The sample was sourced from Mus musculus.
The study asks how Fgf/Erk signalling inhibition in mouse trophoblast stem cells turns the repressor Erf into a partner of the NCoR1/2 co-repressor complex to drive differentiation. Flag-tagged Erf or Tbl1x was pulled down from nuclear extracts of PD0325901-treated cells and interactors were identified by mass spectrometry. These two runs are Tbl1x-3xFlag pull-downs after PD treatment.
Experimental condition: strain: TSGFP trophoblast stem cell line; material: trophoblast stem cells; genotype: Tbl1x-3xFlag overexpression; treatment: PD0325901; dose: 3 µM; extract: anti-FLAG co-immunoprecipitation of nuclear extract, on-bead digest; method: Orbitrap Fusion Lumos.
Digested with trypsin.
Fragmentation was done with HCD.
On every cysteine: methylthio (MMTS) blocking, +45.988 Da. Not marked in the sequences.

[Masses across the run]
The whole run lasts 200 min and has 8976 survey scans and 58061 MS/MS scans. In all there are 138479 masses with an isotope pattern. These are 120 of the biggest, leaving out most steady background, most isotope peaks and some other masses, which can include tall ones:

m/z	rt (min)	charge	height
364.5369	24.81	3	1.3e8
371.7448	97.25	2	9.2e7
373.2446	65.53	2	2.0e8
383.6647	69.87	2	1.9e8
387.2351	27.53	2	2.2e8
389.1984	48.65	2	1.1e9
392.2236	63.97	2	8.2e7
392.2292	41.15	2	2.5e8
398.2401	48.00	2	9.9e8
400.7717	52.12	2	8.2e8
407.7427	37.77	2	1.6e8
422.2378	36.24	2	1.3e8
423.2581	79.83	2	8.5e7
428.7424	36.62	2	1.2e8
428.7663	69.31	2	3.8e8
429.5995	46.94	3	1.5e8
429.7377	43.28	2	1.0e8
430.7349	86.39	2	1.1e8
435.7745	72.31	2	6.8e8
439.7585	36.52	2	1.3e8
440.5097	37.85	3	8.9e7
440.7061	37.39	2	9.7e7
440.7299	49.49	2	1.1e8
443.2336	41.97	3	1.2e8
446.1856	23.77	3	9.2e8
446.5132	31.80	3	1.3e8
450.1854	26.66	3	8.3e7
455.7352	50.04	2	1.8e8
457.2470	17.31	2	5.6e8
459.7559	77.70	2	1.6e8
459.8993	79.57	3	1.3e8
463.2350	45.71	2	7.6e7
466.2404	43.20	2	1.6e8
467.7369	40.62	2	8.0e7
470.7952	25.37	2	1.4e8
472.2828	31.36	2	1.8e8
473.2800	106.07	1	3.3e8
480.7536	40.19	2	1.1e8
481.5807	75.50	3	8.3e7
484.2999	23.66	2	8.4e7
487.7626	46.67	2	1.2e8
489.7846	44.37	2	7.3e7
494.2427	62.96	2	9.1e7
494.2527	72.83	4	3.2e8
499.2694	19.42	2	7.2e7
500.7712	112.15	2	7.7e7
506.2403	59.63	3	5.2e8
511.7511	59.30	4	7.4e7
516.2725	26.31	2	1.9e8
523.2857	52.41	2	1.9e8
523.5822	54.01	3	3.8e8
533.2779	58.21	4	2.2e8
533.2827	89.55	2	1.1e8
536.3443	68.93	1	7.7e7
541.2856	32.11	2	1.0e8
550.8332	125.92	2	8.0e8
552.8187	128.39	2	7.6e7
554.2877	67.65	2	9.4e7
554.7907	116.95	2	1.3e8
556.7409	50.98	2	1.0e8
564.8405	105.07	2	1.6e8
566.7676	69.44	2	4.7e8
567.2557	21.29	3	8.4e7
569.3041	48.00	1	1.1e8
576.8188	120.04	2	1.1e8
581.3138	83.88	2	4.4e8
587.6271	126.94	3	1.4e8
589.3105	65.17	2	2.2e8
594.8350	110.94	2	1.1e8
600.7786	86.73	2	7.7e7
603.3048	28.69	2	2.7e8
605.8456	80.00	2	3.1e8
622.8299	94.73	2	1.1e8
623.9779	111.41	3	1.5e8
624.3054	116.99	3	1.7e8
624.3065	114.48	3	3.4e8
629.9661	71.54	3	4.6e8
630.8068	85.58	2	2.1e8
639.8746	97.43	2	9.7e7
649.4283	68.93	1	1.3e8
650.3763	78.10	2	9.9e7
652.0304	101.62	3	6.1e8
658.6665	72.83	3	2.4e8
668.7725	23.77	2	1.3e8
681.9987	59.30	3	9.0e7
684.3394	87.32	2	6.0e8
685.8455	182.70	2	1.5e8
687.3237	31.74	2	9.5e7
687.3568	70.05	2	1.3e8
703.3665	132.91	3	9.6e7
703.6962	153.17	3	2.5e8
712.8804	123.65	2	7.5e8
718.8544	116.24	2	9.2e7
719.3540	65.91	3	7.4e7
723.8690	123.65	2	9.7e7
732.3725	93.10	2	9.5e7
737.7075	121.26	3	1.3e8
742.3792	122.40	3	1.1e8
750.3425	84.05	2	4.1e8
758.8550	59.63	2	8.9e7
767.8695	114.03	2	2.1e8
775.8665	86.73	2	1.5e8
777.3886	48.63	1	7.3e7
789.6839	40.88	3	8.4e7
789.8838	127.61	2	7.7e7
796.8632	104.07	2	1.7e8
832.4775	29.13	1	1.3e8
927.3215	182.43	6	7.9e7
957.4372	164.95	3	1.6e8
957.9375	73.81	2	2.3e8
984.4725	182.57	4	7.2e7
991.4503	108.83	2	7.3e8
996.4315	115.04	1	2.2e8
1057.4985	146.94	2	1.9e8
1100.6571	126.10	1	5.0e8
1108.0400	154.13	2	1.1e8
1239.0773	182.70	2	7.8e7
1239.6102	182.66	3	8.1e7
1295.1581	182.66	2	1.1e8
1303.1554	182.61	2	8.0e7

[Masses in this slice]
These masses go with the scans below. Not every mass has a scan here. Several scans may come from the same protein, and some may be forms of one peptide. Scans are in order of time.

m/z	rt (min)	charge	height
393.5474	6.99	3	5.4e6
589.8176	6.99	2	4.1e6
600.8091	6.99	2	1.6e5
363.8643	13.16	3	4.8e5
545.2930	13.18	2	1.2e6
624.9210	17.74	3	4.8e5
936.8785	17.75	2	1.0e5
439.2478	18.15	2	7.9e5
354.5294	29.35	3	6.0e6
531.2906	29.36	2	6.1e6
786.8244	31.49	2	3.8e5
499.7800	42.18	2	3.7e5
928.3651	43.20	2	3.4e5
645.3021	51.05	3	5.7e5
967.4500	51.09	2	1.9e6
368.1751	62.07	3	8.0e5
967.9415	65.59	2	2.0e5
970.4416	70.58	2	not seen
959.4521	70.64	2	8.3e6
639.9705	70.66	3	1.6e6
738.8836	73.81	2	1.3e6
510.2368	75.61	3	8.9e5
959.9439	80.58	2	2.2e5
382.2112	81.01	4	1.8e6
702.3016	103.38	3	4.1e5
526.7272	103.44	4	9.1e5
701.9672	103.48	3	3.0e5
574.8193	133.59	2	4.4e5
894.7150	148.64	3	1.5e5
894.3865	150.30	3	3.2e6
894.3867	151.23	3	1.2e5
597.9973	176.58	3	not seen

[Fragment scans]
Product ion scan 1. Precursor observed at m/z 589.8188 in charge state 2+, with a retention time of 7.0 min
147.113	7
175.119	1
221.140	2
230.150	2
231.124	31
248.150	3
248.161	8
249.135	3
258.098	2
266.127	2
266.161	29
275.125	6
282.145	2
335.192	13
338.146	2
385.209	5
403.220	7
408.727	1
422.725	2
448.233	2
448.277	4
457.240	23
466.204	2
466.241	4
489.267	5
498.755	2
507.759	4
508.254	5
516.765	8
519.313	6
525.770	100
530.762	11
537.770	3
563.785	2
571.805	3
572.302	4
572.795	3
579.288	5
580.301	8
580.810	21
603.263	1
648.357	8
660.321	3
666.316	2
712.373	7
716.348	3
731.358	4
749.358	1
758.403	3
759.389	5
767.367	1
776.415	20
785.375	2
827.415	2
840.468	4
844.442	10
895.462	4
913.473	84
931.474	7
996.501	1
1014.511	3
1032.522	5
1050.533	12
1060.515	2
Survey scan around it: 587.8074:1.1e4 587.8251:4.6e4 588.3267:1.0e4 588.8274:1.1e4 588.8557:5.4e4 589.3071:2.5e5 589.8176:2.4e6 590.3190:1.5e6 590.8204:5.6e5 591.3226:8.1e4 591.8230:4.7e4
Interpretation: KHHQEALSTK
Match probability: 0.99
From: Myb-binding protein 1A (Mybbp1a, Q7TPV4)
Explained peaks: 147.113 is y1, 230.150 is y2-H2O, 248.150 is b2-H2O, 248.161 is y2, 249.135 is b2-NH3, 266.127 is HQ internal, 266.161 is b2, 275.125 is HH internal, 335.192 is y3, 385.209 is b3-H2O, 403.220 is b3, 422.725 is b7(2+), 448.233 is y8-H2O(2+), 448.277 is y4, 457.240 is y8(2+), 466.204 is HQEA internal, 466.241 is b8(2+), 507.759 is b9-H2O(2+), 508.254 is b9-NH3(2+), 516.765 is b9(2+), 519.313 is y5, 525.770 is y9(2+), 580.810 is precursor-H2O(2+), 648.357 is y6, 660.321 is b5, 731.358 is b6, 758.403 is y7-H2O, 759.389 is y7-NH3, 776.415 is y7, 827.415 is b7-NH3, 844.442 is b7, 895.462 is y8-H2O, 913.473 is y8, 931.474 is b8, 1014.511 is b9-H2O, 1032.522 is b9, 1050.533 is y9

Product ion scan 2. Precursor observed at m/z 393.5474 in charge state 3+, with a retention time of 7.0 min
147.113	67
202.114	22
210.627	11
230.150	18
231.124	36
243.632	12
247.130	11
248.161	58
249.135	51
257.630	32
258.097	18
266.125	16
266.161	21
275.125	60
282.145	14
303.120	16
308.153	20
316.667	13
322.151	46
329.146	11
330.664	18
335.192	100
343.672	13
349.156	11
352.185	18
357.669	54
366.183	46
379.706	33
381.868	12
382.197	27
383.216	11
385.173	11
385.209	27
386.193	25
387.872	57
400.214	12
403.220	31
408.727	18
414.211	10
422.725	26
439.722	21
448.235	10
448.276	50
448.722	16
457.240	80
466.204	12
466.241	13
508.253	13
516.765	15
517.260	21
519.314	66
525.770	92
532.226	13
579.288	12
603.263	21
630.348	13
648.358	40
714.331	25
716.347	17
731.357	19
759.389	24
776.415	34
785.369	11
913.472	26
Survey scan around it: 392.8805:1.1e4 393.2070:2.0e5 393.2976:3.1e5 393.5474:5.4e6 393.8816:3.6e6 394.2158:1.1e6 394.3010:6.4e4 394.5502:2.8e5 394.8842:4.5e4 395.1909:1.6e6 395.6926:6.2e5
The same neutral mass as scan 1, at another charge and at about the same time. The peaks in common include that scan's y3, y4, y5, y6, y7, y8, y8(2+) and y9(2+).
Interpretation: KHHQEALSTK
Match probability: 0.99
From: Myb-binding protein 1A (Mybbp1a, Q7TPV4)
Explained peaks: 147.113 is y1, 202.114 is b3(2+), 230.150 is y2-H2O, 247.130 is HH-CO internal, 248.161 is y2, 249.135 is b2-NH3, 257.630 is b4-NH3(2+), 266.125 is HQ internal, 266.161 is b2, 275.125 is HH internal, 322.151 is b5-NH3(2+), 329.146 is QEA internal, 330.664 is b5(2+), 335.192 is y3, 357.669 is b6-NH3(2+), 366.183 is b6(2+), 379.706 is y7-H2O(2+), 385.209 is b3-H2O, 386.193 is b3-NH3, 387.872 is precursor-NH3(3+), 403.220 is b3, 414.211 is b7-NH3(2+), 422.725 is b7(2+), 448.235 is y8-H2O(2+), 448.276 is y4, 448.722 is y8-NH3(2+), 457.240 is y8(2+), 466.204 is HQEA internal, 466.241 is b8(2+), 508.253 is b9-NH3(2+), 516.765 is b9(2+), 517.260 is y9-NH3(2+), 519.314 is y5, 525.770 is y9(2+), 532.226 is HHQE internal, 630.348 is y6-H2O, 648.358 is y6, 714.331 is b6-NH3, 731.357 is b6, 759.389 is y7-NH3, 776.415 is y7, 913.472 is y8

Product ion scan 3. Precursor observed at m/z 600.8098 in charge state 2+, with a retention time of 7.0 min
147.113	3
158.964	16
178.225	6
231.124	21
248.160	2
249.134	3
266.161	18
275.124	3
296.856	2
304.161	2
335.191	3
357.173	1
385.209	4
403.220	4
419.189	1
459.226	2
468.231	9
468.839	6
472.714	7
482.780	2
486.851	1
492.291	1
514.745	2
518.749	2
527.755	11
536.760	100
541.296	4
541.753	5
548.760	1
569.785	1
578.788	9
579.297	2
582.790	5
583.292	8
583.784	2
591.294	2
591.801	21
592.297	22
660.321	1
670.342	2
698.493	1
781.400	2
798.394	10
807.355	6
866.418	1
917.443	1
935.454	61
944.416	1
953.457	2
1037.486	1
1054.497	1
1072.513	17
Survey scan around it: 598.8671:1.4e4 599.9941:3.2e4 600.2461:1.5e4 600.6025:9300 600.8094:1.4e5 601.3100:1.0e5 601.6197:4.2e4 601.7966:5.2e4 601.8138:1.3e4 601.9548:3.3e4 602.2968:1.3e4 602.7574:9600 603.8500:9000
Interpretation: unassigned

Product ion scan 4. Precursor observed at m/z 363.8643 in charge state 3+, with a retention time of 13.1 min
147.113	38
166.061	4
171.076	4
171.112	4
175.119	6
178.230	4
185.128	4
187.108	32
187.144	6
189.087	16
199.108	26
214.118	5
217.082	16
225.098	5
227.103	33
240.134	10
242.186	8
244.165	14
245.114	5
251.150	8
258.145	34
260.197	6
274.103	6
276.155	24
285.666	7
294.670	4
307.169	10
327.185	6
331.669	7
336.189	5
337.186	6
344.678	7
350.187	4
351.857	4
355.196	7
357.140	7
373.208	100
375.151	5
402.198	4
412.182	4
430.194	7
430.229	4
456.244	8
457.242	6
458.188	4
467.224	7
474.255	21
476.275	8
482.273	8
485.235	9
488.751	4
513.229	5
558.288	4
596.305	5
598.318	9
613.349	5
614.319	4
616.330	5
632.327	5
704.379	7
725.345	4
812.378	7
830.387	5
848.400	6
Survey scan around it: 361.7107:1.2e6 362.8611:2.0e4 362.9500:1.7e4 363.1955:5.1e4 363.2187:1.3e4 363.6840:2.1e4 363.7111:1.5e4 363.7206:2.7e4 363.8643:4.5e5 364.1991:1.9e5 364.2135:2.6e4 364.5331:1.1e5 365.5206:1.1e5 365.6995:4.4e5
Interpretation: LKSEGTTPEK
Match probability: 0.99
From: Myb-binding protein 1A (Mybbp1a, Q7TPV4)
Explained peaks: 147.113 is y1, 171.112 is TP-CO internal, 187.108 is y3(2+), 189.087 is SE-CO internal, 199.108 is TP internal, 217.082 is SE internal, 227.103 is PE internal, 242.186 is b2, 258.145 is b5(2+), 274.103 is SEG internal, 276.155 is y2, 350.187 is b7-H2O(2+), 355.196 is y3-H2O, 373.208 is y3, 375.151 is SEGT internal, 402.198 is KSEG internal, 456.244 is y4-H2O, 474.255 is y4, 488.751 is y9(2+), 598.318 is b6-H2O, 614.319 is y6-H2O, 616.330 is b6, 632.327 is y6, 830.387 is y8-H2O, 848.400 is y8

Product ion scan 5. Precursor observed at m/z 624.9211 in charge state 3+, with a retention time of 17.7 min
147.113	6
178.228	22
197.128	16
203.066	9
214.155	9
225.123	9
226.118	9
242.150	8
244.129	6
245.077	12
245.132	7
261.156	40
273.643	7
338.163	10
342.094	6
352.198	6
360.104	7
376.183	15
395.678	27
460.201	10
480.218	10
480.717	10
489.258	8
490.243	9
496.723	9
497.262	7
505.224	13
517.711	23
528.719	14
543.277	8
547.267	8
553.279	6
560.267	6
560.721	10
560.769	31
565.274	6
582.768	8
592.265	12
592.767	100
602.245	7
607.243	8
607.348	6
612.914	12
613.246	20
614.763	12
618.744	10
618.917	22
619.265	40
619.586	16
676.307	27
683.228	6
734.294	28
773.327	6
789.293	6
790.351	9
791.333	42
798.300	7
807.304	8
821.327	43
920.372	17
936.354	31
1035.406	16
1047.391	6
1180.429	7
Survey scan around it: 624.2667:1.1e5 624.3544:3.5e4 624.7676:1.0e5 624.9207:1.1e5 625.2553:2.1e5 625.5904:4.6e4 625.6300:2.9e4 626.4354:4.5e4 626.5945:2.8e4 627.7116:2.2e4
Interpretation: QLQHGEDEDSDNEDNK
Match probability: 0.99
From: Myb-binding protein 1A (Mybbp1a, Q7TPV4)
Explained peaks: 147.113 is y1, 203.066 is DS internal, 214.155 is a2, 225.123 is b2-NH3, 242.150 is b2, 244.129 is y2-NH3, 245.077 is ED internal, 245.132 is b4-H2O(2+), 261.156 is y2, 273.643 is b5-H2O(2+), 338.163 is b6-H2O(2+), 342.094 is DED-H2O internal, 352.198 is b3-H2O, 360.104 is DED internal, 376.183 is y3, 395.678 is b7-H2O(2+), 460.201 is b8-H2O(2+), 489.258 is b4-H2O, 490.243 is b4-NH3, 505.224 is y4, 517.711 is b9-H2O(2+), 547.267 is b5-NH3, 602.245 is y5-NH3, 618.744 is b11-H2O(2+), 618.917 is precursor-H2O(3+), 619.265 is y5, 676.307 is b6-NH3, 734.294 is y6, 790.351 is b7-H2O, 791.333 is b7-NH3, 807.304 is y14-H2O(2+), 821.327 is y7, 920.372 is b8-NH3, 936.354 is y8, 1035.406 is b9-NH3, 1047.391 is y9-H2O, 1180.429 is y10

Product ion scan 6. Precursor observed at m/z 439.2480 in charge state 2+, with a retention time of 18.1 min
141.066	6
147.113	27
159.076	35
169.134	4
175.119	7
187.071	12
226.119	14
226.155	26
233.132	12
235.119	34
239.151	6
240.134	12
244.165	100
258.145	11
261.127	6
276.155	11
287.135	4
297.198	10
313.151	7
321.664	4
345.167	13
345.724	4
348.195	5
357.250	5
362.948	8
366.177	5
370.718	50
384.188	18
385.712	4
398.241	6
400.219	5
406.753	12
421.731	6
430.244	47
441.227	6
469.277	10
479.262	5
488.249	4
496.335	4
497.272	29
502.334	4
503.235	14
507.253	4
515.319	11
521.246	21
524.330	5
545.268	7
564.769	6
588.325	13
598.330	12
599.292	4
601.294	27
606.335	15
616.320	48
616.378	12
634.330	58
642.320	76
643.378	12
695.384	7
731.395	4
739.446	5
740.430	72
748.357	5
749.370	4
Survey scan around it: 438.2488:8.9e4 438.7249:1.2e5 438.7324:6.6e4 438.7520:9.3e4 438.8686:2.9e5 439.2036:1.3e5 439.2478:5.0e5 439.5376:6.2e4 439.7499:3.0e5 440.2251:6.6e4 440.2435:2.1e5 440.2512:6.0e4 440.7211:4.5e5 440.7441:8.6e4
Interpretation: HPQSALPK
Match probability: 0.99
From: Myb-binding protein 1A (Mybbp1a, Q7TPV4)
Explained peaks: 141.066 is SA-H2O internal, 147.113 is y1, 159.076 is SA internal, 226.119 is PQ internal, 226.155 is y2-H2O, 235.119 is b2, 244.165 is y2, 261.127 is b5(2+), 287.135 is QSA internal, 313.151 is PQS internal, 345.167 is b3-H2O, 357.250 is y3, 370.718 is y7(2+), 384.188 is PQSA internal, 400.219 is QSAL internal, 430.244 is precursor-H2O(2+), 497.272 is PQSAL internal, 503.235 is b5-H2O, 515.319 is y5, 521.246 is b5, 606.335 is a6, 616.320 is b6-H2O, 634.330 is b6, 643.378 is y6, 740.430 is y7

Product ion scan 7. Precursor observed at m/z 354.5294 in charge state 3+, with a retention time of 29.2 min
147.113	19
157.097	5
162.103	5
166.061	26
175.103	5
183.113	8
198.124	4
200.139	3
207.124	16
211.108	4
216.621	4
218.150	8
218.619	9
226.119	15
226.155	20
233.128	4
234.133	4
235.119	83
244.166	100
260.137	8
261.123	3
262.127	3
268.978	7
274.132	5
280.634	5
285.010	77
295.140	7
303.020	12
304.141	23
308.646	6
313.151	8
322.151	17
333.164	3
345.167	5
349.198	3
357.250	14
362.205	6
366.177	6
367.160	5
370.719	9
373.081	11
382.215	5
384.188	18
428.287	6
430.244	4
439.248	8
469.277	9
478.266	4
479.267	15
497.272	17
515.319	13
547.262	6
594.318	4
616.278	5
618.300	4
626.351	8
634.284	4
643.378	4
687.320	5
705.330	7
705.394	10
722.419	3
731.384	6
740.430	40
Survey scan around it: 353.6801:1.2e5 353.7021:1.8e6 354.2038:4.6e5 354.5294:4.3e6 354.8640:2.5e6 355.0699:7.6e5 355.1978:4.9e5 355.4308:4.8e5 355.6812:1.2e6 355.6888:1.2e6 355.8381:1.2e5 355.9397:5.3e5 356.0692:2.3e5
Relative to scan 6, the neutral mass is about 184.08 Da heavier. Recurring here: scan 6's y1, y2, y3, y5, y6, y7 and y7(2+). Moved by the same mass: that scan's b5 to 705.330 (b7 here).
Interpretation: SPHPQSALPK
Match probability: 0.99
From: Myb-binding protein 1A (Mybbp1a, Q7TPV4)
Explained peaks: 147.113 is y1, 157.097 is a2, 198.124 is PQ-CO internal, 207.124 is PH-CO internal, 226.119 is PQ internal, 226.155 is y2-H2O, 235.119 is PH internal, 244.166 is y2, 274.132 is b5(2+), 295.140 is PQS-H2O internal, 304.141 is b3-H2O, 308.646 is b6-H2O(2+), 313.151 is PQS internal, 322.151 is b3, 357.250 is y3, 362.205 is y7-NH3(2+), 370.719 is y7(2+), 384.188 is PQSA internal, 428.287 is y4, 430.244 is y8-H2O(2+), 439.248 is y8(2+), 497.272 is PQSAL internal, 515.319 is y5, 547.262 is b5, 616.278 is b6-H2O, 618.300 is PHPQSA internal, 626.351 is y6-NH3, 643.378 is y6, 687.320 is b7-H2O, 705.330 is b7, 722.419 is y7-H2O, 740.430 is y7

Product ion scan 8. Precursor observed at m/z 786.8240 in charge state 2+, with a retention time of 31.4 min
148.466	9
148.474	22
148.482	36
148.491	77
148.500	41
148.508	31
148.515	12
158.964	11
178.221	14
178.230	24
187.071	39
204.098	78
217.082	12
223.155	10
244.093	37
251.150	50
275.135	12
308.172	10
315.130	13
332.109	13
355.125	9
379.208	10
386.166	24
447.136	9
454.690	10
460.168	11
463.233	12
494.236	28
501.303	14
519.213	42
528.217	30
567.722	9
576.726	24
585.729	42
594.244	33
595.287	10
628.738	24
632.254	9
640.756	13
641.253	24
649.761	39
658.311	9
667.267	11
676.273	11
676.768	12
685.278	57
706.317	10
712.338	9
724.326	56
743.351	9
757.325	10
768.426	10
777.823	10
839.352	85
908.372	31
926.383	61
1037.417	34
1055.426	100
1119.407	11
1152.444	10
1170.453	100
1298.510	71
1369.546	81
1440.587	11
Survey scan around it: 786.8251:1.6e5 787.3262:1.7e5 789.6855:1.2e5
Interpretation: LHGADTEDSEDQAAN
Match probability: 0.99
From: Myb-binding protein 1A (Mybbp1a, Q7TPV4)
Explained peaks: 187.071 is y2-NH3, 204.098 is y2, 217.082 is DT internal, 223.155 is a2, 244.093 is DQ internal, 251.150 is b2, 275.135 is y3, 308.172 is b3, 315.130 is DQA internal, 332.109 is EDS internal, 379.208 is b4, 386.166 is y4-NH3, 447.136 is DSED internal, 454.690 is b9-H2O(2+), 460.168 is SEDQ internal, 494.236 is b5, 519.213 is b10-H2O(2+), 528.217 is b10(2+), 576.726 is b11-H2O(2+), 585.729 is b11(2+), 595.287 is b6, 640.756 is b12-H2O(2+), 641.253 is b12-NH3(2+), 649.761 is b12(2+), 676.273 is b13-H2O(2+), 676.768 is b13-NH3(2+), 685.278 is b13(2+), 706.317 is b7-H2O, 724.326 is b7, 777.823 is precursor-H2O(2+), 839.352 is b8, 908.372 is b9-H2O, 926.383 is b9, 1037.417 is b10-H2O, 1055.426 is b10, 1152.444 is b11-H2O, 1170.453 is b11, 1298.510 is b12, 1369.546 is b13, 1440.587 is b14

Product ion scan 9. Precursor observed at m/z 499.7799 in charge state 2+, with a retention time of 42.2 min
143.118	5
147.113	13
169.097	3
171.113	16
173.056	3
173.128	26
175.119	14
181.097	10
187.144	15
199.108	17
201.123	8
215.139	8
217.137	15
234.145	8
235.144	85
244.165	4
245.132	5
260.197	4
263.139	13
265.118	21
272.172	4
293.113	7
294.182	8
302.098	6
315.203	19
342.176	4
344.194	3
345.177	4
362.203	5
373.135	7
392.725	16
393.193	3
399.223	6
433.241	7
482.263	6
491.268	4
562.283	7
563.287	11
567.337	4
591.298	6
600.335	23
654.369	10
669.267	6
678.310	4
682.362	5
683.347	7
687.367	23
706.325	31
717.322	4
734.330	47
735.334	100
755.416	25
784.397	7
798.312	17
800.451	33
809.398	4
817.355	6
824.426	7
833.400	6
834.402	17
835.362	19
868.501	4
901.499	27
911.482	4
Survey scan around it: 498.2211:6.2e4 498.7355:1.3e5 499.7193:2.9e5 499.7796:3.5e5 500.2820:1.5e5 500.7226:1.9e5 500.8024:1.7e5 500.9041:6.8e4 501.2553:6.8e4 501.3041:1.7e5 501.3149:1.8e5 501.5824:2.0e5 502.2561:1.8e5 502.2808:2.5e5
Interpretation: PTLSPSTPAK
Match probability: 0.99
From: Myb-binding protein 1A (Mybbp1a, Q7TPV4)
Explained peaks: 147.113 is y1, 171.113 is a2, 181.097 is b2-H2O, 199.108 is b2, 201.123 is y2-NH3, 294.182 is b3-H2O, 315.203 is y3, 399.223 is b4, 491.268 is precursor-NH3(2+), 600.335 is y6, 687.367 is y7, 800.451 is y8, 901.499 is y9

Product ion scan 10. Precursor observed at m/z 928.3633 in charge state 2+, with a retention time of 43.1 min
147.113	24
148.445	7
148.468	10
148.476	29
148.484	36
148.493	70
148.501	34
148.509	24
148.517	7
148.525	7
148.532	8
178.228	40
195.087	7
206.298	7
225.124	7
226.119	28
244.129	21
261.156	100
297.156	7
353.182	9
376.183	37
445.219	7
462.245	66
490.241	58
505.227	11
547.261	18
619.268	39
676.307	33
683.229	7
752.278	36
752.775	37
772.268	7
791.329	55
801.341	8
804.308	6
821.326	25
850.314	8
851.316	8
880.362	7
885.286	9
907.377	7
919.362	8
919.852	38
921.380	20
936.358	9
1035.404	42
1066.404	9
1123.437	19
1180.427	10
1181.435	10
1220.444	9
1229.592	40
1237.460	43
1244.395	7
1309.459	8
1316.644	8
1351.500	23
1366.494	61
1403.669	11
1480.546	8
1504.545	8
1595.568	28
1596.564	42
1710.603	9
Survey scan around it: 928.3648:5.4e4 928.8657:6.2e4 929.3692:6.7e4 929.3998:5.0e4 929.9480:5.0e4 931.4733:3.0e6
Relative to scan 5, the neutral mass is about 17.03 Da lighter. Recurring here: that scan's y1, y2, y3, y4, y5, y7, y8 and y10. Shifted by that mass: scan 5's b2 to 225.124.
Interpretation: [-17.0265]-QLQHGEDEDSDNEDNK
Match probability: 0.99
From: Myb-binding protein 1A (Mybbp1a, Q7TPV4)
Explained peaks: 147.113 is y1, 195.087 is HG internal, 225.124 is b2, 244.129 is y2-NH3, 261.156 is y2, 353.182 is b3, 376.183 is y3, 462.245 is a4, 490.241 is b4, 505.227 is y4, 547.261 is b5, 619.268 is y5, 676.307 is b6, 752.278 is y13(2+), 752.775 is y13(2+)+i, 791.329 is b7, 804.308 is y7-NH3, 821.326 is y7, 919.362 is precursor-H2O(2+), 919.852 is precursor-NH3(2+), 936.358 is y8, 1035.404 is b9, 1180.427 is y10, 1181.435 is y10+i, 1220.444 is b11-NH3, 1237.460 is b11, 1309.459 is y11, 1351.500 is b12, 1366.494 is y12, 1480.546 is b13, 1595.568 is b14, 1596.564 is b14+i

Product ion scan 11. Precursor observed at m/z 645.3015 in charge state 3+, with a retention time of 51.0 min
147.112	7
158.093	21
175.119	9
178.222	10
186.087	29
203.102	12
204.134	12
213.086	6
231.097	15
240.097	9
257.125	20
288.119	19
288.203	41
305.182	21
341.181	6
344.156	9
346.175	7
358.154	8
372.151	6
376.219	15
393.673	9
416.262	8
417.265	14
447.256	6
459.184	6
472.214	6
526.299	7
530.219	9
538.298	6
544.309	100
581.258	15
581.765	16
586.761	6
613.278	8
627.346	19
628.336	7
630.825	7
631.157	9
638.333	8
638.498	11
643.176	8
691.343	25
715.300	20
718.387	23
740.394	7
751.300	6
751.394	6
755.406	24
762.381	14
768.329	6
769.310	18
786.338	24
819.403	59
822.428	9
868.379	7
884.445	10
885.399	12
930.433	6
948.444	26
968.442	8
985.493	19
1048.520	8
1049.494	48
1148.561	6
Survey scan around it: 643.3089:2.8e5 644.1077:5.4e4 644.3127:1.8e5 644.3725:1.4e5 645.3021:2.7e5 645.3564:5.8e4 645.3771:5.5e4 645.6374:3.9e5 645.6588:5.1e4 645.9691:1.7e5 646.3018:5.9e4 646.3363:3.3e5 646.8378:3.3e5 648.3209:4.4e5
Interpretation: NAASQQDAVTEGAM[+15.9949]PAATGK
Match probability: 0.99
From: Myb-binding protein 1A (Mybbp1a, Q7TPV4)
Explained peaks: 147.112 is y1, 158.093 is a2, 186.087 is b2, 203.102 is TE-CO internal, 204.134 is y2, 213.086 is TE-H2O internal, 231.097 is TE internal, 240.097 is b3-NH3, 257.125 is b3, 288.119 is TEG internal, 305.182 is y3, 341.181 is PAAT internal, 344.156 is b4, 346.175 is y7(2+), 372.151 is QQD internal, 376.219 is y4, 447.256 is y5, 459.184 is SQQD internal, 472.214 is b5, 526.299 is y6-H2O, 544.309 is y6, 627.346 is y7-CH4SO, 691.343 is y7, 715.300 is b7, 755.406 is y9-CH4SO, 762.381 is y8, 768.329 is b8-H2O, 769.310 is b8-NH3, 786.338 is b8, 819.403 is y9, 868.379 is b9-NH3, 884.445 is y10-CH4SO, 885.399 is b9, 930.433 is y10-H2O, 948.444 is y10, 968.442 is b10-H2O, 985.493 is y11-CH4SO, 1049.494 is y11, 1148.561 is y12

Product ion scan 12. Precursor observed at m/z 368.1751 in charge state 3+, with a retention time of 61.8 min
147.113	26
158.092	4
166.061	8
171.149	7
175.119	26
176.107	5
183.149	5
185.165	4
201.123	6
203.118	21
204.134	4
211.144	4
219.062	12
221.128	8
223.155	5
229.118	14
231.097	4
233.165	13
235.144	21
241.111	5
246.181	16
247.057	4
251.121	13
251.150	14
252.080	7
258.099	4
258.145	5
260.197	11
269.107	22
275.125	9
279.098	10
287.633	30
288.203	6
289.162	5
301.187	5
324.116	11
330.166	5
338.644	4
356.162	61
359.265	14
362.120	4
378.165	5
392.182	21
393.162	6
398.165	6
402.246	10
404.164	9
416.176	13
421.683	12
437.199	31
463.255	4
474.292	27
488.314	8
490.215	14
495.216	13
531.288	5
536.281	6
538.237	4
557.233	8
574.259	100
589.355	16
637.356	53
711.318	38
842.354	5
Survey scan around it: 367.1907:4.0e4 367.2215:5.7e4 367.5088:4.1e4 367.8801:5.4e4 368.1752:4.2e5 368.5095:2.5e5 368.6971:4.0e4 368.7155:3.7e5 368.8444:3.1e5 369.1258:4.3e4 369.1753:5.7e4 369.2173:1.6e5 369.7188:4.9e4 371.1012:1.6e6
Interpretation: IFMHHLCR
Match probability: 0.99
From: Myb-binding protein 1A (Mybbp1a, Q7TPV4)
Explained peaks: 158.092 is y1-NH3, 175.119 is y1, 233.165 is a2, 287.633 is y4(2+), 324.116 is y2, 356.162 is y5(2+), 416.176 is FMH internal, 421.683 is y6(2+), 437.199 is y3, 495.216 is y7(2+), 557.233 is y4-NH3, 574.259 is y4, 711.318 is y5, 842.354 is y6

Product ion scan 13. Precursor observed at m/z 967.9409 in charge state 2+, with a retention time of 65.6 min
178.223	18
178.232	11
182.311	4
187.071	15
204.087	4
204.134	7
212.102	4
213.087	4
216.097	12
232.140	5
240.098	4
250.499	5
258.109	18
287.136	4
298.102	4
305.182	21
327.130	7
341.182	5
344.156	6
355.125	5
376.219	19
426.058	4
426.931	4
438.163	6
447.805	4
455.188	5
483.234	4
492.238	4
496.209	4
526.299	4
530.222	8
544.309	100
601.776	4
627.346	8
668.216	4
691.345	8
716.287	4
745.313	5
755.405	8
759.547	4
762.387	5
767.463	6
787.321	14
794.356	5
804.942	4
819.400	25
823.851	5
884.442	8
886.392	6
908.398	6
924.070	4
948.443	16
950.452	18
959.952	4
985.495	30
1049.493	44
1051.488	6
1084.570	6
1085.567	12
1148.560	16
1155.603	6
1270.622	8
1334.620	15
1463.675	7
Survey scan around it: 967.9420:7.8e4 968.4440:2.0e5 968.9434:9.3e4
Compared with scan 11, this peptide measures about 0.98 Da heavier. Shared peaks include scan 11's y4, y6, y7, y8, y9, y10, y11 and y12. Shifted by that mass: scan 11's b2 to 187.071, b3 to 258.109, b7 to 716.287, b8 to 787.321, b9 to 886.392.
Interpretation: N[+0.9840]AASQQDAVTEGAM[+15.9949]PAATGK
Match probability: 0.99
From: Myb-binding protein 1A (Mybbp1a, Q7TPV4)
Explained peaks: 187.071 is b2, 204.134 is y2, 216.097 is SQ internal, 240.098 is b3-H2O, 258.109 is b3, 287.136 is ASQ internal, 305.182 is y3, 327.130 is b4-H2O, 341.182 is PAAT internal, 344.156 is SQQ internal, 376.219 is y4, 455.188 is b5-H2O, 526.299 is y6-H2O, 544.309 is y6, 627.346 is y7-CH4SO, 691.345 is y7, 716.287 is b7, 755.405 is y9-CH4SO, 762.387 is y8, 787.321 is b8, 819.400 is y9, 884.442 is y10-CH4SO, 886.392 is b9, 948.443 is y10, 985.495 is y11-CH4SO, 1049.493 is y11, 1084.570 is y12-CH4SO, 1148.560 is y12, 1155.603 is y13-CH4SO, 1270.622 is y14-CH4SO, 1334.620 is y14

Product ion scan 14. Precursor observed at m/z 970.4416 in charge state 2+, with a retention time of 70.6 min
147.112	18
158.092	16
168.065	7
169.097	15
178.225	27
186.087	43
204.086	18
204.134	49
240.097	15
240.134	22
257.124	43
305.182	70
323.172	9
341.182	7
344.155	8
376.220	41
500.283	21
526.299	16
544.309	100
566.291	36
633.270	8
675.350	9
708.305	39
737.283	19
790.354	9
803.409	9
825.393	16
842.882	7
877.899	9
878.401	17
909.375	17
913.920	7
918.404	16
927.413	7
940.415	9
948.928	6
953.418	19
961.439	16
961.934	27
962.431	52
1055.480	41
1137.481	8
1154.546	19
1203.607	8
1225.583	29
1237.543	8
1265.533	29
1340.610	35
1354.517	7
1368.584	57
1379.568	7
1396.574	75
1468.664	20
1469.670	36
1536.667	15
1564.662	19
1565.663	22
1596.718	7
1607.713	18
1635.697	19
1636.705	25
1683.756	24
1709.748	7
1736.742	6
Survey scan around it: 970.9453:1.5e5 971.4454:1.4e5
Relative to scan 11, the neutral mass is about 5.99 Da heavier. The peaks in common include that scan's b2, b3, b4, y1, y2, y3, y4 and y6. Shifted by that mass: scan 11's y11 to 1055.480, y12 to 1154.546.
Interpretation: NAASQQDAVTEGAMPAATGK, carrying a sodium ion in place of a proton (+21.982 Da) at an undetermined site
Match probability: 0.90
From: Myb-binding protein 1A (Mybbp1a, Q7TPV4)
Explained peaks: 147.112 is y1, 158.092 is a2, 169.097 is PA internal, 186.087 is b2, 204.134 is y2, 240.097 is b3-NH3, 240.134 is PAA internal, 257.124 is b3, 305.182 is y3, 341.182 is PAAT internal, 344.155 is b4, 376.220 is y4, 526.299 is y6-H2O, 544.309 is y6, 675.350 is y7, 790.354 is y16-NH3(2+), 803.409 is y9, 877.899 is y18(2+), 878.401 is y18(2+)+i, 961.439 is precursor-H2O(2+), 961.934 is precursor-NH3(2+), 962.431 is precursor-NH3(2+)+i, 1055.480 is y11, 1137.481 is b11, 1154.546 is y12, 1225.583 is y13, 1237.543 is a13, 1265.533 is b13, 1340.610 is y14, 1368.584 is a14, 1396.574 is b14, 1468.664 is y15, 1469.670 is y15+i, 1536.667 is a16, 1564.662 is b16, 1565.663 is b16+i, 1596.718 is y16, 1607.713 is a17, 1635.697 is b17, 1636.705 is b17+i, 1683.756 is y17, 1736.742 is b18

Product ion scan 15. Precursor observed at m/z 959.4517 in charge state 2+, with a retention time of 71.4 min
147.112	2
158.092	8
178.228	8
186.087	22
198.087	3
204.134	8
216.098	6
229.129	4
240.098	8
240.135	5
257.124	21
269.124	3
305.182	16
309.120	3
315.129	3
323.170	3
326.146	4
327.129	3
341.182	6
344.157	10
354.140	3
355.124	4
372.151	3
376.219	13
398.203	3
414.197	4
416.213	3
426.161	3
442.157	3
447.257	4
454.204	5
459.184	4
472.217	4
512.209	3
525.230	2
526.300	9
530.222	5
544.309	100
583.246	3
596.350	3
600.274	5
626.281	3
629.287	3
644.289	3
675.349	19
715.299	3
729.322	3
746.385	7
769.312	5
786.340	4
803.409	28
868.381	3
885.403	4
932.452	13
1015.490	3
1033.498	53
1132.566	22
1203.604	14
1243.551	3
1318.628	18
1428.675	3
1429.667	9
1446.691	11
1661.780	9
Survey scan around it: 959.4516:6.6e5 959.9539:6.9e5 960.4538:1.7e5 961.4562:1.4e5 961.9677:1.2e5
Against scan 11, this peptide measures about 15.99 Da lighter. The peaks in common include scan 11's b8, b9, y1, y2, y3, y4, y5 and y6. Moved by the same mass: that scan's y7 to 675.349, y8 to 746.385, y9 to 803.409, y10 to 932.452, y11 to 1033.498.
Interpretation: NAASQQDAVTEGAMPAATGK
Match probability: 0.99
From: Myb-binding protein 1A (Mybbp1a, Q7TPV4)
Explained peaks: 147.112 is y1, 158.092 is a2, 186.087 is b2, 198.087 is SQ-H2O internal, 204.134 is y2, 216.098 is SQ internal, 229.129 is a3, 240.098 is b3-NH3, 240.135 is PAA internal, 257.124 is b3, 305.182 is y3, 315.129 is QDA internal, 326.146 is b4-H2O, 327.129 is b4-NH3, 341.182 is PAAT internal, 344.157 is b4, 372.151 is QQD internal, 376.219 is y4, 398.203 is PAATG internal, 414.197 is QDAV internal, 447.257 is y5, 454.204 is b5-H2O, 459.184 is SQQD internal, 472.217 is b5, 526.300 is y6-H2O, 544.309 is y6, 583.246 is b6-NH3, 600.274 is b6, 675.349 is y7, 715.299 is b7, 746.385 is y8, 769.312 is b8-NH3, 786.340 is b8, 803.409 is y9, 868.381 is b9-NH3, 885.403 is b9, 932.452 is y10, 1015.490 is y11-H2O, 1033.498 is y11, 1132.566 is y12, 1203.604 is y13, 1243.551 is b13, 1318.628 is y14, 1428.675 is y15-H2O, 1429.667 is y15-NH3, 1446.691 is y15, 1661.780 is y17

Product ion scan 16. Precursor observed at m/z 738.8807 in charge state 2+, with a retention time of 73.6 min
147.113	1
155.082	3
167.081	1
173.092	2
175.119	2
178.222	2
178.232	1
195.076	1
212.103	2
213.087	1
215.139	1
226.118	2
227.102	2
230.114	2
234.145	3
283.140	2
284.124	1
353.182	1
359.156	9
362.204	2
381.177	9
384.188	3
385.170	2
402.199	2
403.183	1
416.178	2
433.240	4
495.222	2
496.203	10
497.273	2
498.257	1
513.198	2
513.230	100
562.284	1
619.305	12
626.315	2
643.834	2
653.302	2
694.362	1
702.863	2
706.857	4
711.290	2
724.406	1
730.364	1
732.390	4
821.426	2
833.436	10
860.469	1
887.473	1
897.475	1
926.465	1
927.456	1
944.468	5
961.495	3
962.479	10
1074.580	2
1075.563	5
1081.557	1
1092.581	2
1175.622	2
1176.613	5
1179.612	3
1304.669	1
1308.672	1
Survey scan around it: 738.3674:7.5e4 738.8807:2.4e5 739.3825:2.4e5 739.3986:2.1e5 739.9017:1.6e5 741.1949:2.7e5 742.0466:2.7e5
Interpretation: ATQTLQ[+0.9840]TLGEAQSK
Match probability: 0.99
From: Myb-binding protein 1A (Mybbp1a, Q7TPV4)
Explained peaks: 147.113 is y1, 155.082 is b2-H2O, 173.092 is b2, 234.145 is y2, 283.140 is b3-H2O, 284.124 is b3-NH3, 362.204 is y3, 384.188 is b4-H2O, 385.170 is b4-NH3, 402.199 is b4, 416.178 is EAQS internal, 433.240 is y4, 497.273 is b5-H2O, 498.257 is b5-NH3, 562.284 is y5, 619.305 is y6, 626.315 is b6-H2O, 643.834 is y12-H2O(2+), 694.362 is y13-H2O(2+), 730.364 is precursor-NH3(2+), 732.390 is y7, 833.436 is y8, 897.475 is b9-H2O, 944.468 is y9-H2O, 962.479 is y9, 1075.563 is y10, 1176.613 is y11, 1304.669 is y12

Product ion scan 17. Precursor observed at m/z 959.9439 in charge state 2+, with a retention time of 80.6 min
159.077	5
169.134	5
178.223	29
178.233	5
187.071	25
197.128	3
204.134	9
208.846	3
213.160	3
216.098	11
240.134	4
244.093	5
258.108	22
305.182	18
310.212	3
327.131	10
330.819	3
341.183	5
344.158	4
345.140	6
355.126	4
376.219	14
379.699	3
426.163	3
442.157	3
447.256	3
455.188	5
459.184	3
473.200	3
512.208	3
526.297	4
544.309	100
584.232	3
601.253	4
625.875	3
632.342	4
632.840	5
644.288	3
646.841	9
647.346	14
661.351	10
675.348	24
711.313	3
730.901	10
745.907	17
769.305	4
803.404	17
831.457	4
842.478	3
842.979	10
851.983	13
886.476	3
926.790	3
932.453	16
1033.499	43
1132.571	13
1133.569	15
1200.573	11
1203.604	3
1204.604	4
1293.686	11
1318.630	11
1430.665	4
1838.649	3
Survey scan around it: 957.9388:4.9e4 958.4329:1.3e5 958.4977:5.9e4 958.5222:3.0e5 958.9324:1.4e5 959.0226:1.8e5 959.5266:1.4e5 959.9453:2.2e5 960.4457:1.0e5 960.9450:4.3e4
Relative to scan 15, the neutral mass is about 0.98 Da heavier. Recurring here: that scan's y6, y7, y9, y10, y11, y12, y13 and y14. Shifted by that mass: scan 15's b2 to 187.071, b3 to 258.108, b4 to 345.140, b5 to 473.200, b6 to 601.253.
Interpretation: N[+0.9840]AASQQDAVTEGAMPAATGK
Match probability: 0.99
From: Myb-binding protein 1A (Mybbp1a, Q7TPV4)
Explained peaks: 159.077 is a2, 187.071 is b2, 204.134 is y2, 216.098 is SQ internal, 240.134 is PAA internal, 244.093 is QD internal, 258.108 is b3, 305.182 is y3, 327.131 is b4-H2O, 341.183 is PAAT internal, 344.158 is SQQ internal, 345.140 is b4, 376.219 is y4, 447.256 is y5, 455.188 is b5-H2O, 459.184 is SQQD internal, 473.200 is b5, 526.297 is y6-H2O, 544.309 is y6, 584.232 is b6-NH3, 601.253 is b6, 675.348 is y7, 769.305 is b8-H2O, 803.404 is y9, 932.453 is y10, 1033.499 is y11, 1132.571 is y12, 1133.569 is y12+i, 1203.604 is y13, 1204.604 is y13+i, 1318.630 is y14

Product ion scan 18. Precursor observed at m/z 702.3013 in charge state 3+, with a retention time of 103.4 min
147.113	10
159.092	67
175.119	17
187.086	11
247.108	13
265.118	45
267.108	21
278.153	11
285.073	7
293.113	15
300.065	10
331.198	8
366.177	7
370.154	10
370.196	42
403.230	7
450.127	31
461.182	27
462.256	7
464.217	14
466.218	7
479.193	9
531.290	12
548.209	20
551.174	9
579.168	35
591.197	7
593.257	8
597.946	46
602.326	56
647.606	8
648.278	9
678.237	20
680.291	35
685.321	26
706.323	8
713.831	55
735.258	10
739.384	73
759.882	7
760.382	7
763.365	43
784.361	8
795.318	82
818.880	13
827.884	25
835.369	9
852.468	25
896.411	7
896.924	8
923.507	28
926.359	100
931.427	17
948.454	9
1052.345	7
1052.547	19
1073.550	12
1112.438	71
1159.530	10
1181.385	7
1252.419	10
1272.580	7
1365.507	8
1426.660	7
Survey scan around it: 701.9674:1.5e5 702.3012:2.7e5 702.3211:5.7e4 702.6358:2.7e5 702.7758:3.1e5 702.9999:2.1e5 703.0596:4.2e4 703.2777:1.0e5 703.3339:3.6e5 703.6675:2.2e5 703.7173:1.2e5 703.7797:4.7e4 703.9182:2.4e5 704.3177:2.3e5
Interpretation: YCHEVGPCAEALHAQVER isolated at M+1
Match probability: 0.99
From: Myb-binding protein 1A (Mybbp1a, Q7TPV4)
Explained peaks: 175.119 is y1, 267.108 is HE internal, 285.073 is a2, 366.177 is HEV internal, 370.196 is y6(2+), 403.230 is y3, 450.127 is b3, 462.256 is y8(2+), 531.290 is y4, 551.174 is a4, 579.168 is b4, 591.197 is b10(2+), 597.946 is y16(3+), 602.326 is y5, 678.237 is b5, 685.321 is y12(2+), 713.831 is y13(2+), 735.258 is b6, 739.384 is y6, 763.365 is y14(2+), 818.880 is y15-H2O(2+), 827.884 is y15(2+), 852.468 is y7, 896.411 is y16(2+), 923.507 is y8, 1052.345 is b9, 1052.547 is y9, 1181.385 is b10, 1252.419 is b11, 1272.580 is y11, 1365.507 is b12, 1426.660 is y13

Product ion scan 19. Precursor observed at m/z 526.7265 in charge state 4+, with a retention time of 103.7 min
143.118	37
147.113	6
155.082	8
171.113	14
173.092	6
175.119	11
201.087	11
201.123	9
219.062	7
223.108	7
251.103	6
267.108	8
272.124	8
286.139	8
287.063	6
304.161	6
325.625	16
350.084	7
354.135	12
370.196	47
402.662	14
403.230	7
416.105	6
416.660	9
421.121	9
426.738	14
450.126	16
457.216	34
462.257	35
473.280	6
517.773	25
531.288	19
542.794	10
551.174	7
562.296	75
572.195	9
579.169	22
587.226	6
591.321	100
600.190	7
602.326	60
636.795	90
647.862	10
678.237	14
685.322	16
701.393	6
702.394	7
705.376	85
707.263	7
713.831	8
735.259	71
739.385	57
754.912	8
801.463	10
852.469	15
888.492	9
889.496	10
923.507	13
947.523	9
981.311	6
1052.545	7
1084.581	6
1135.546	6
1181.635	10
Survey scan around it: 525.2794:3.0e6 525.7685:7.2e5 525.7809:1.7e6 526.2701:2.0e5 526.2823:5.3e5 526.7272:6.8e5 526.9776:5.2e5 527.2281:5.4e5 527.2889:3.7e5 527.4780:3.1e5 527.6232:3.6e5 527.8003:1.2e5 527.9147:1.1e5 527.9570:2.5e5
Interpretation: YCHEVGPCAEALHAQVER
Match probability: 0.99
From: Myb-binding protein 1A (Mybbp1a, Q7TPV4)
Explained peaks: 155.082 is GP internal, 173.092 is AE-CO internal, 175.119 is y1, 201.087 is AE internal, 267.108 is HE internal, 272.124 is AEA internal, 286.139 is EVG internal, 287.063 is CH internal, 304.161 is y2, 350.084 is CAE internal, 370.196 is y6(2+), 403.230 is y3, 416.105 is CHE internal, 416.660 is b7(2+), 421.121 is CAEA internal, 426.738 is y7(2+), 450.126 is b3, 457.216 is y12(3+), 462.257 is y8(2+), 517.773 is y9-H2O(2+), 531.288 is y4, 551.174 is a4, 562.296 is y10(2+), 579.169 is b4, 602.326 is y5, 636.795 is y11(2+), 678.237 is b5, 685.322 is y12(2+), 707.263 is a6, 713.831 is y13(2+), 735.259 is b6, 739.385 is y6, 852.469 is y7, 923.507 is y8, 981.311 is b8, 1052.545 is y9

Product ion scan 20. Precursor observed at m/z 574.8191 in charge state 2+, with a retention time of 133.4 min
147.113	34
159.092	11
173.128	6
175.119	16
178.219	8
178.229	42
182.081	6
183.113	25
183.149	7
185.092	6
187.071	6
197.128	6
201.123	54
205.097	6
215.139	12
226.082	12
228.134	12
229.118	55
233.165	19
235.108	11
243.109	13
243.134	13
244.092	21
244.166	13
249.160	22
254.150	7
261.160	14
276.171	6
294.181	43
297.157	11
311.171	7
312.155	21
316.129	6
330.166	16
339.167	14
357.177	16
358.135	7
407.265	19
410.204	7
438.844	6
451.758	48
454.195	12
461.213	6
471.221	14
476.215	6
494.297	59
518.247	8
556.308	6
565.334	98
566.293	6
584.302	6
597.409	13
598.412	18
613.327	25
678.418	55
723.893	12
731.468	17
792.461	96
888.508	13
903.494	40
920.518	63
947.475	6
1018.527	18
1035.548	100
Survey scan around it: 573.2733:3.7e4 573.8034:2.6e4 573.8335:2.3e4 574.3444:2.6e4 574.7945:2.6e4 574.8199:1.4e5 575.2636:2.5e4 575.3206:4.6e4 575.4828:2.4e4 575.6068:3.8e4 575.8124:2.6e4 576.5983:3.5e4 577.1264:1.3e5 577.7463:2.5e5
Interpretation: LDQNLASLFK
Match probability: 0.99
From: Myb-binding protein 1A (Mybbp1a, Q7TPV4)
Explained peaks: 147.113 is y1, 201.123 is a2, 228.134 is NL internal, 229.118 is b2, 233.165 is LF-CO internal, 243.109 is QN internal, 244.092 is DQ internal, 261.160 is LF internal, 276.171 is y2-H2O, 294.181 is y2, 339.167 is b3-H2O, 357.177 is b3, 358.135 is DQN internal, 407.265 is y3, 451.758 is y8-H2O(2+), 454.195 is b4-NH3, 471.221 is b4, 494.297 is y4, 556.308 is a5, 565.334 is y5, 566.293 is b5-H2O, 584.302 is b5, 678.418 is y6, 792.461 is y7, 903.494 is y8-NH3, 920.518 is y8, 1018.527 is y9-NH3, 1035.548 is y9

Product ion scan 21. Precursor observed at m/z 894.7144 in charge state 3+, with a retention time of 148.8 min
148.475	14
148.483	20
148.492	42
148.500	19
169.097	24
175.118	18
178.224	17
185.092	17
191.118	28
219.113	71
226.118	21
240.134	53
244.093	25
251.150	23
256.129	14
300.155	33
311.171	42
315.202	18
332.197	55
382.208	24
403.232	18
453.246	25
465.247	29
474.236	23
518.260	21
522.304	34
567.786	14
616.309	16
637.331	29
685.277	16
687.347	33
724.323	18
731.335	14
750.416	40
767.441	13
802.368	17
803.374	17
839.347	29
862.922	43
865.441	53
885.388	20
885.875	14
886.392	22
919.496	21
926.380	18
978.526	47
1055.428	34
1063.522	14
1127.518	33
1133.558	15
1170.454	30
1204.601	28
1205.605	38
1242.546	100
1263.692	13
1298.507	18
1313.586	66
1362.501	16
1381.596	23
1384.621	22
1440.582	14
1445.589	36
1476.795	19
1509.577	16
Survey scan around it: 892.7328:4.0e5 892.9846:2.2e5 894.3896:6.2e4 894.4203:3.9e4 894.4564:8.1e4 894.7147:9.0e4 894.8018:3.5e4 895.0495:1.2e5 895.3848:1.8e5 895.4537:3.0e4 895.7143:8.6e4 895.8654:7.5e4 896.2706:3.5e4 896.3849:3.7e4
Interpretation: LHGADTEDSEDQAAN[+0.9840]CLDLDFVTR
Match probability: 0.40
Other candidates: another sequence or form [0.60]
From: Myb-binding protein 1A (Mybbp1a, Q7TPV4), if the peptide is right
Explained peaks: 175.118 is y1, 244.093 is GAD internal, 251.150 is b2, 522.304 is y4, 637.331 is y5, 685.277 is b13(2+), 724.323 is b7, 750.416 is y6, 839.347 is b8, 865.441 is y7, 926.380 is b9, 978.526 is y8, 1055.428 is b10, 1127.518 is y9, 1170.454 is b11, 1242.546 is y10, 1298.507 is b12, 1313.586 is y11, 1384.621 is y12, 1440.582 is b14

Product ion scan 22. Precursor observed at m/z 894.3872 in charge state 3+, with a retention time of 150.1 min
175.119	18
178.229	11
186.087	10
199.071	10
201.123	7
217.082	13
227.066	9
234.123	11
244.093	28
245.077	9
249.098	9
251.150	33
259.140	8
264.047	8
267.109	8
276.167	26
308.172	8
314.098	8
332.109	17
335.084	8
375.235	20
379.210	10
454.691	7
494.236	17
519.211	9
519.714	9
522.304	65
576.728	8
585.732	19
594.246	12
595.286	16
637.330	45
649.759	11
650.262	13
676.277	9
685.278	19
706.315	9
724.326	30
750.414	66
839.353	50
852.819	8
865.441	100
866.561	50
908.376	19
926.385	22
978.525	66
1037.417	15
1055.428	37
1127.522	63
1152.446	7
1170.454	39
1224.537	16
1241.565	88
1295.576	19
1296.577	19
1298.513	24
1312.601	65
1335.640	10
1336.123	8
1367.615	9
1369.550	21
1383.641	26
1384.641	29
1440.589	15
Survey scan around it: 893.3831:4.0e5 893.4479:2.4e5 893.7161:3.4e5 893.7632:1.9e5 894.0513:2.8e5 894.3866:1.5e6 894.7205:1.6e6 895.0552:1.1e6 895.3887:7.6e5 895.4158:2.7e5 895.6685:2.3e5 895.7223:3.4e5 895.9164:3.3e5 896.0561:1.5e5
Compared with scan 8, this peptide measures about 1108.51 Da heavier. Shared peaks include that scan's b10, b11, b11(2+), b12, b12(2+), b13, b13(2+) and b14. Shifted by that mass: that scan's y2 to 1312.601 (y11 here), y3 to 1383.641 (y12 here).
Interpretation: LHGADTEDSEDQAANCLDLDFVTR
Match probability: 0.99
From: Myb-binding protein 1A (Mybbp1a, Q7TPV4)
Explained peaks: 175.119 is y1, 186.087 is AN internal, 199.071 is DT-H2O internal, 201.123 is VT internal, 217.082 is DT internal, 227.066 is ED-H2O internal, 244.093 is DQ internal, 245.077 is ED internal, 251.150 is b2, 259.140 is y2-NH3, 264.047 is NC internal, 276.167 is y2, 308.172 is b3, 314.098 is EDS-H2O internal, 332.109 is EDS internal, 335.084 is ANC internal, 375.235 is y3, 379.210 is b4, 454.691 is b9-H2O(2+), 494.236 is b5, 519.211 is b10-H2O(2+), 519.714 is b10-H2O(2+)+i, 522.304 is y4, 576.728 is b11-H2O(2+), 585.732 is b11(2+), 595.286 is b6, 637.330 is y5, 649.759 is b12(2+), 650.262 is b12(2+)+i, 676.277 is b13-H2O(2+), 685.278 is b13(2+), 706.315 is b7-H2O, 724.326 is b7, 750.414 is y6, 839.353 is b8, 865.441 is y7, 908.376 is b9-H2O, 926.385 is b9, 978.525 is y8, 1037.417 is b10-H2O, 1055.428 is b10, 1127.522 is y9, 1152.446 is b11-H2O, 1170.454 is b11, 1224.537 is y10-NH3, 1241.565 is y10, 1295.576 is y11-NH3, 1296.577 is y11-NH3+i, 1298.513 is b12, 1312.601 is y11, 1369.550 is b13, 1383.641 is y12, 1384.641 is y12+i, 1440.589 is b14

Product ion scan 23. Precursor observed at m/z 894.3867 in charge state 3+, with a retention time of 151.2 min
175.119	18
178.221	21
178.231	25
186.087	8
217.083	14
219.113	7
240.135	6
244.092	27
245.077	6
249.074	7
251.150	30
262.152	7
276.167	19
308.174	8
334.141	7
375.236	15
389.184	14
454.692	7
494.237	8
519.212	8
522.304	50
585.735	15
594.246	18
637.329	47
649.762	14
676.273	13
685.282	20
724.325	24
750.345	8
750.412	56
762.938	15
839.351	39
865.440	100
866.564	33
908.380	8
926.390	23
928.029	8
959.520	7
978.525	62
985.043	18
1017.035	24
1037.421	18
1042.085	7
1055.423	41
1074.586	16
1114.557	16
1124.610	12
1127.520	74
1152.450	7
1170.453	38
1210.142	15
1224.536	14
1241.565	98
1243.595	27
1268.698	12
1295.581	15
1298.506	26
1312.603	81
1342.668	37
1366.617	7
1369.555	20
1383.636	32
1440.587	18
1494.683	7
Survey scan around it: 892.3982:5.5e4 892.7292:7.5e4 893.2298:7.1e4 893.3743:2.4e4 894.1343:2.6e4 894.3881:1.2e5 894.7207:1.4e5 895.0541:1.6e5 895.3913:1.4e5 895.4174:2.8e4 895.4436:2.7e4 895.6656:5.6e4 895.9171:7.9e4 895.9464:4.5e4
Same precursor as scan 22. Shared peaks include that scan's y5, y6, y7, y8, y9, y10, y11 and y12.
Interpretation: LHGADTEDSEDQAANCLDLDFVTR
Match probability: 0.99
From: Myb-binding protein 1A (Mybbp1a, Q7TPV4)
Explained peaks: 175.119 is y1, 186.087 is AN internal, 217.083 is DT internal, 244.092 is DQ internal, 245.077 is ED internal, 251.150 is b2, 276.167 is y2, 308.174 is b3, 375.236 is y3, 454.692 is b9-H2O(2+), 494.237 is b5, 519.212 is b10-H2O(2+), 522.304 is y4, 585.735 is b11(2+), 637.329 is y5, 649.762 is b12(2+), 676.273 is b13-H2O(2+), 685.282 is b13(2+), 724.325 is b7, 750.412 is y6, 839.351 is b8, 865.440 is y7, 908.380 is b9-H2O, 926.390 is b9, 978.525 is y8, 1037.421 is b10-H2O, 1055.423 is b10, 1127.520 is y9, 1152.450 is b11-H2O, 1170.453 is b11, 1224.536 is y10-NH3, 1241.565 is y10, 1295.581 is y11-NH3, 1298.506 is b12, 1312.603 is y11, 1366.617 is y12-NH3, 1369.555 is b13, 1383.636 is y12, 1440.587 is b14, 1494.683 is y13-NH3

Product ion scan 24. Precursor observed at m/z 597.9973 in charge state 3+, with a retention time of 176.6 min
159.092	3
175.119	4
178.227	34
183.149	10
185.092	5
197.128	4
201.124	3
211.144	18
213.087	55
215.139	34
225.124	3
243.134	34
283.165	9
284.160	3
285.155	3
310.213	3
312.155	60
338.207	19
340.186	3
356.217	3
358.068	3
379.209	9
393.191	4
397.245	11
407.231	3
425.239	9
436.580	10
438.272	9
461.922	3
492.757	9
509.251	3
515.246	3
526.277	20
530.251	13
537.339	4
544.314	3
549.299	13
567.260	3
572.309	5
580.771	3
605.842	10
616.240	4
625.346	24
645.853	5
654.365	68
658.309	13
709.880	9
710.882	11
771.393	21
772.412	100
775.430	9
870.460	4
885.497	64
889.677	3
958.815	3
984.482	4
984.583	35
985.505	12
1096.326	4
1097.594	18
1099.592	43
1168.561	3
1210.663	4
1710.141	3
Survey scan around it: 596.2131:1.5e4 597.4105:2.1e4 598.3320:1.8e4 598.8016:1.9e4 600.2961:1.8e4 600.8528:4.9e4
Interpretation: ELLEPLLNVIQHSMR
Match probability: 0.99
From: Myb-binding protein 1A (Mybbp1a, Q7TPV4)
Explained peaks: 175.119 is y1, 215.139 is a2, 225.124 is b2-H2O, 243.134 is b2, 338.207 is b3-H2O, 340.186 is LEP internal, 356.217 is b3, 379.209 is IQH internal, 393.191 is y3, 438.272 is PLLN internal, 492.757 is y8(2+), 530.251 is y4, 537.339 is PLLNV internal, 549.299 is y9(2+), 605.842 is y10(2+), 645.853 is y11-NH3(2+), 654.365 is y11(2+), 658.309 is y5, 709.880 is y12-H2O(2+), 771.393 is y6, 775.430 is y13(2+), 870.460 is y7, 1097.594 is y9, 1210.663 is y10

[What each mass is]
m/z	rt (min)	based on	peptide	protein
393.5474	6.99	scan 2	KHHQEALSTK	Mybbp1a
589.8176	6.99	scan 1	KHHQEALSTK	Mybbp1a
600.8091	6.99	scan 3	unlabelled	-
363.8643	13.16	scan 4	LKSEGTTPEK	Mybbp1a
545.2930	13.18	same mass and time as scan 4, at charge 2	LKSEGTTPEK	Mybbp1a
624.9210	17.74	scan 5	QLQHGEDEDSDNEDNK	Mybbp1a
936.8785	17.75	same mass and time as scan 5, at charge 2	QLQHGEDEDSDNEDNK	Mybbp1a
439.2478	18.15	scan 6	HPQSALPK	Mybbp1a
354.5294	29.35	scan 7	SPHPQSALPK	Mybbp1a
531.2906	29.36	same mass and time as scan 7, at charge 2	SPHPQSALPK	Mybbp1a
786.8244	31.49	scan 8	LHGADTEDSEDQAAN	Mybbp1a
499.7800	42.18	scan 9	PTLSPSTPAK	Mybbp1a
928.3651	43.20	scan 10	[-17.0265]-QLQHGEDEDSDNEDNK	Mybbp1a
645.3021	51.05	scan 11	NAASQQDAVTEGAM[+15.9949]PAATGK	Mybbp1a
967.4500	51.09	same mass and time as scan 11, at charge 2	NAASQQDAVTEGAM[+15.9949]PAATGK	Mybbp1a
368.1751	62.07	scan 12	IFMHHLCR	Mybbp1a
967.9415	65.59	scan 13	N[+0.9840]AASQQDAVTEGAM[+15.9949]PAATGK	Mybbp1a
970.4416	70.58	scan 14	NAASQQDAVTEGAMPAATGK plus a sodium ion in place of a proton (+21.982 Da), site not determined	Mybbp1a
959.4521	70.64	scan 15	NAASQQDAVTEGAMPAATGK	Mybbp1a
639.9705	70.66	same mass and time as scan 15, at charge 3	NAASQQDAVTEGAMPAATGK	Mybbp1a
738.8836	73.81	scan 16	ATQTLQ[+0.9840]TLGEAQSK	Mybbp1a
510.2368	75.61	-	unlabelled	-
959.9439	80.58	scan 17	N[+0.9840]AASQQDAVTEGAMPAATGK	Mybbp1a
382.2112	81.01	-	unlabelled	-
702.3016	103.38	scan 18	YCHEVGPCAEALHAQVER isolated at M+1	Mybbp1a
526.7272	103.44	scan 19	YCHEVGPCAEALHAQVER	Mybbp1a
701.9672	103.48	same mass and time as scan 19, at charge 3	YCHEVGPCAEALHAQVER	Mybbp1a
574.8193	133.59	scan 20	LDQNLASLFK	Mybbp1a
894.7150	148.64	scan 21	LHGADTEDSEDQAAN[+0.9840]CLDLDFVTR (only a guess)	Mybbp1a, if the peptide is right
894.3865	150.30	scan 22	LHGADTEDSEDQAANCLDLDFVTR	Mybbp1a
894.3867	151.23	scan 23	LHGADTEDSEDQAANCLDLDFVTR	Mybbp1a
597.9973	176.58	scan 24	ELLEPLLNVIQHSMR	Mybbp1a

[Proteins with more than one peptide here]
- Scans 1, 2, 4, 5, 6, 7, 8, 9, 10, 11, 12, 13, 14, 15, 16, 17, 18, 19, 20, 22, 23 and 24: 14 peptides of Myb-binding protein 1A (Mybbp1a, Q7TPV4). These scans cover residues 713-728, 788-797, 846-860, 878-885, 889-906, 948-971, 1060-1073, 1185-1214, 1250-1259, 1288-1297 and 1303-1312 of its 1344 residues. Scan 21 may belong here too.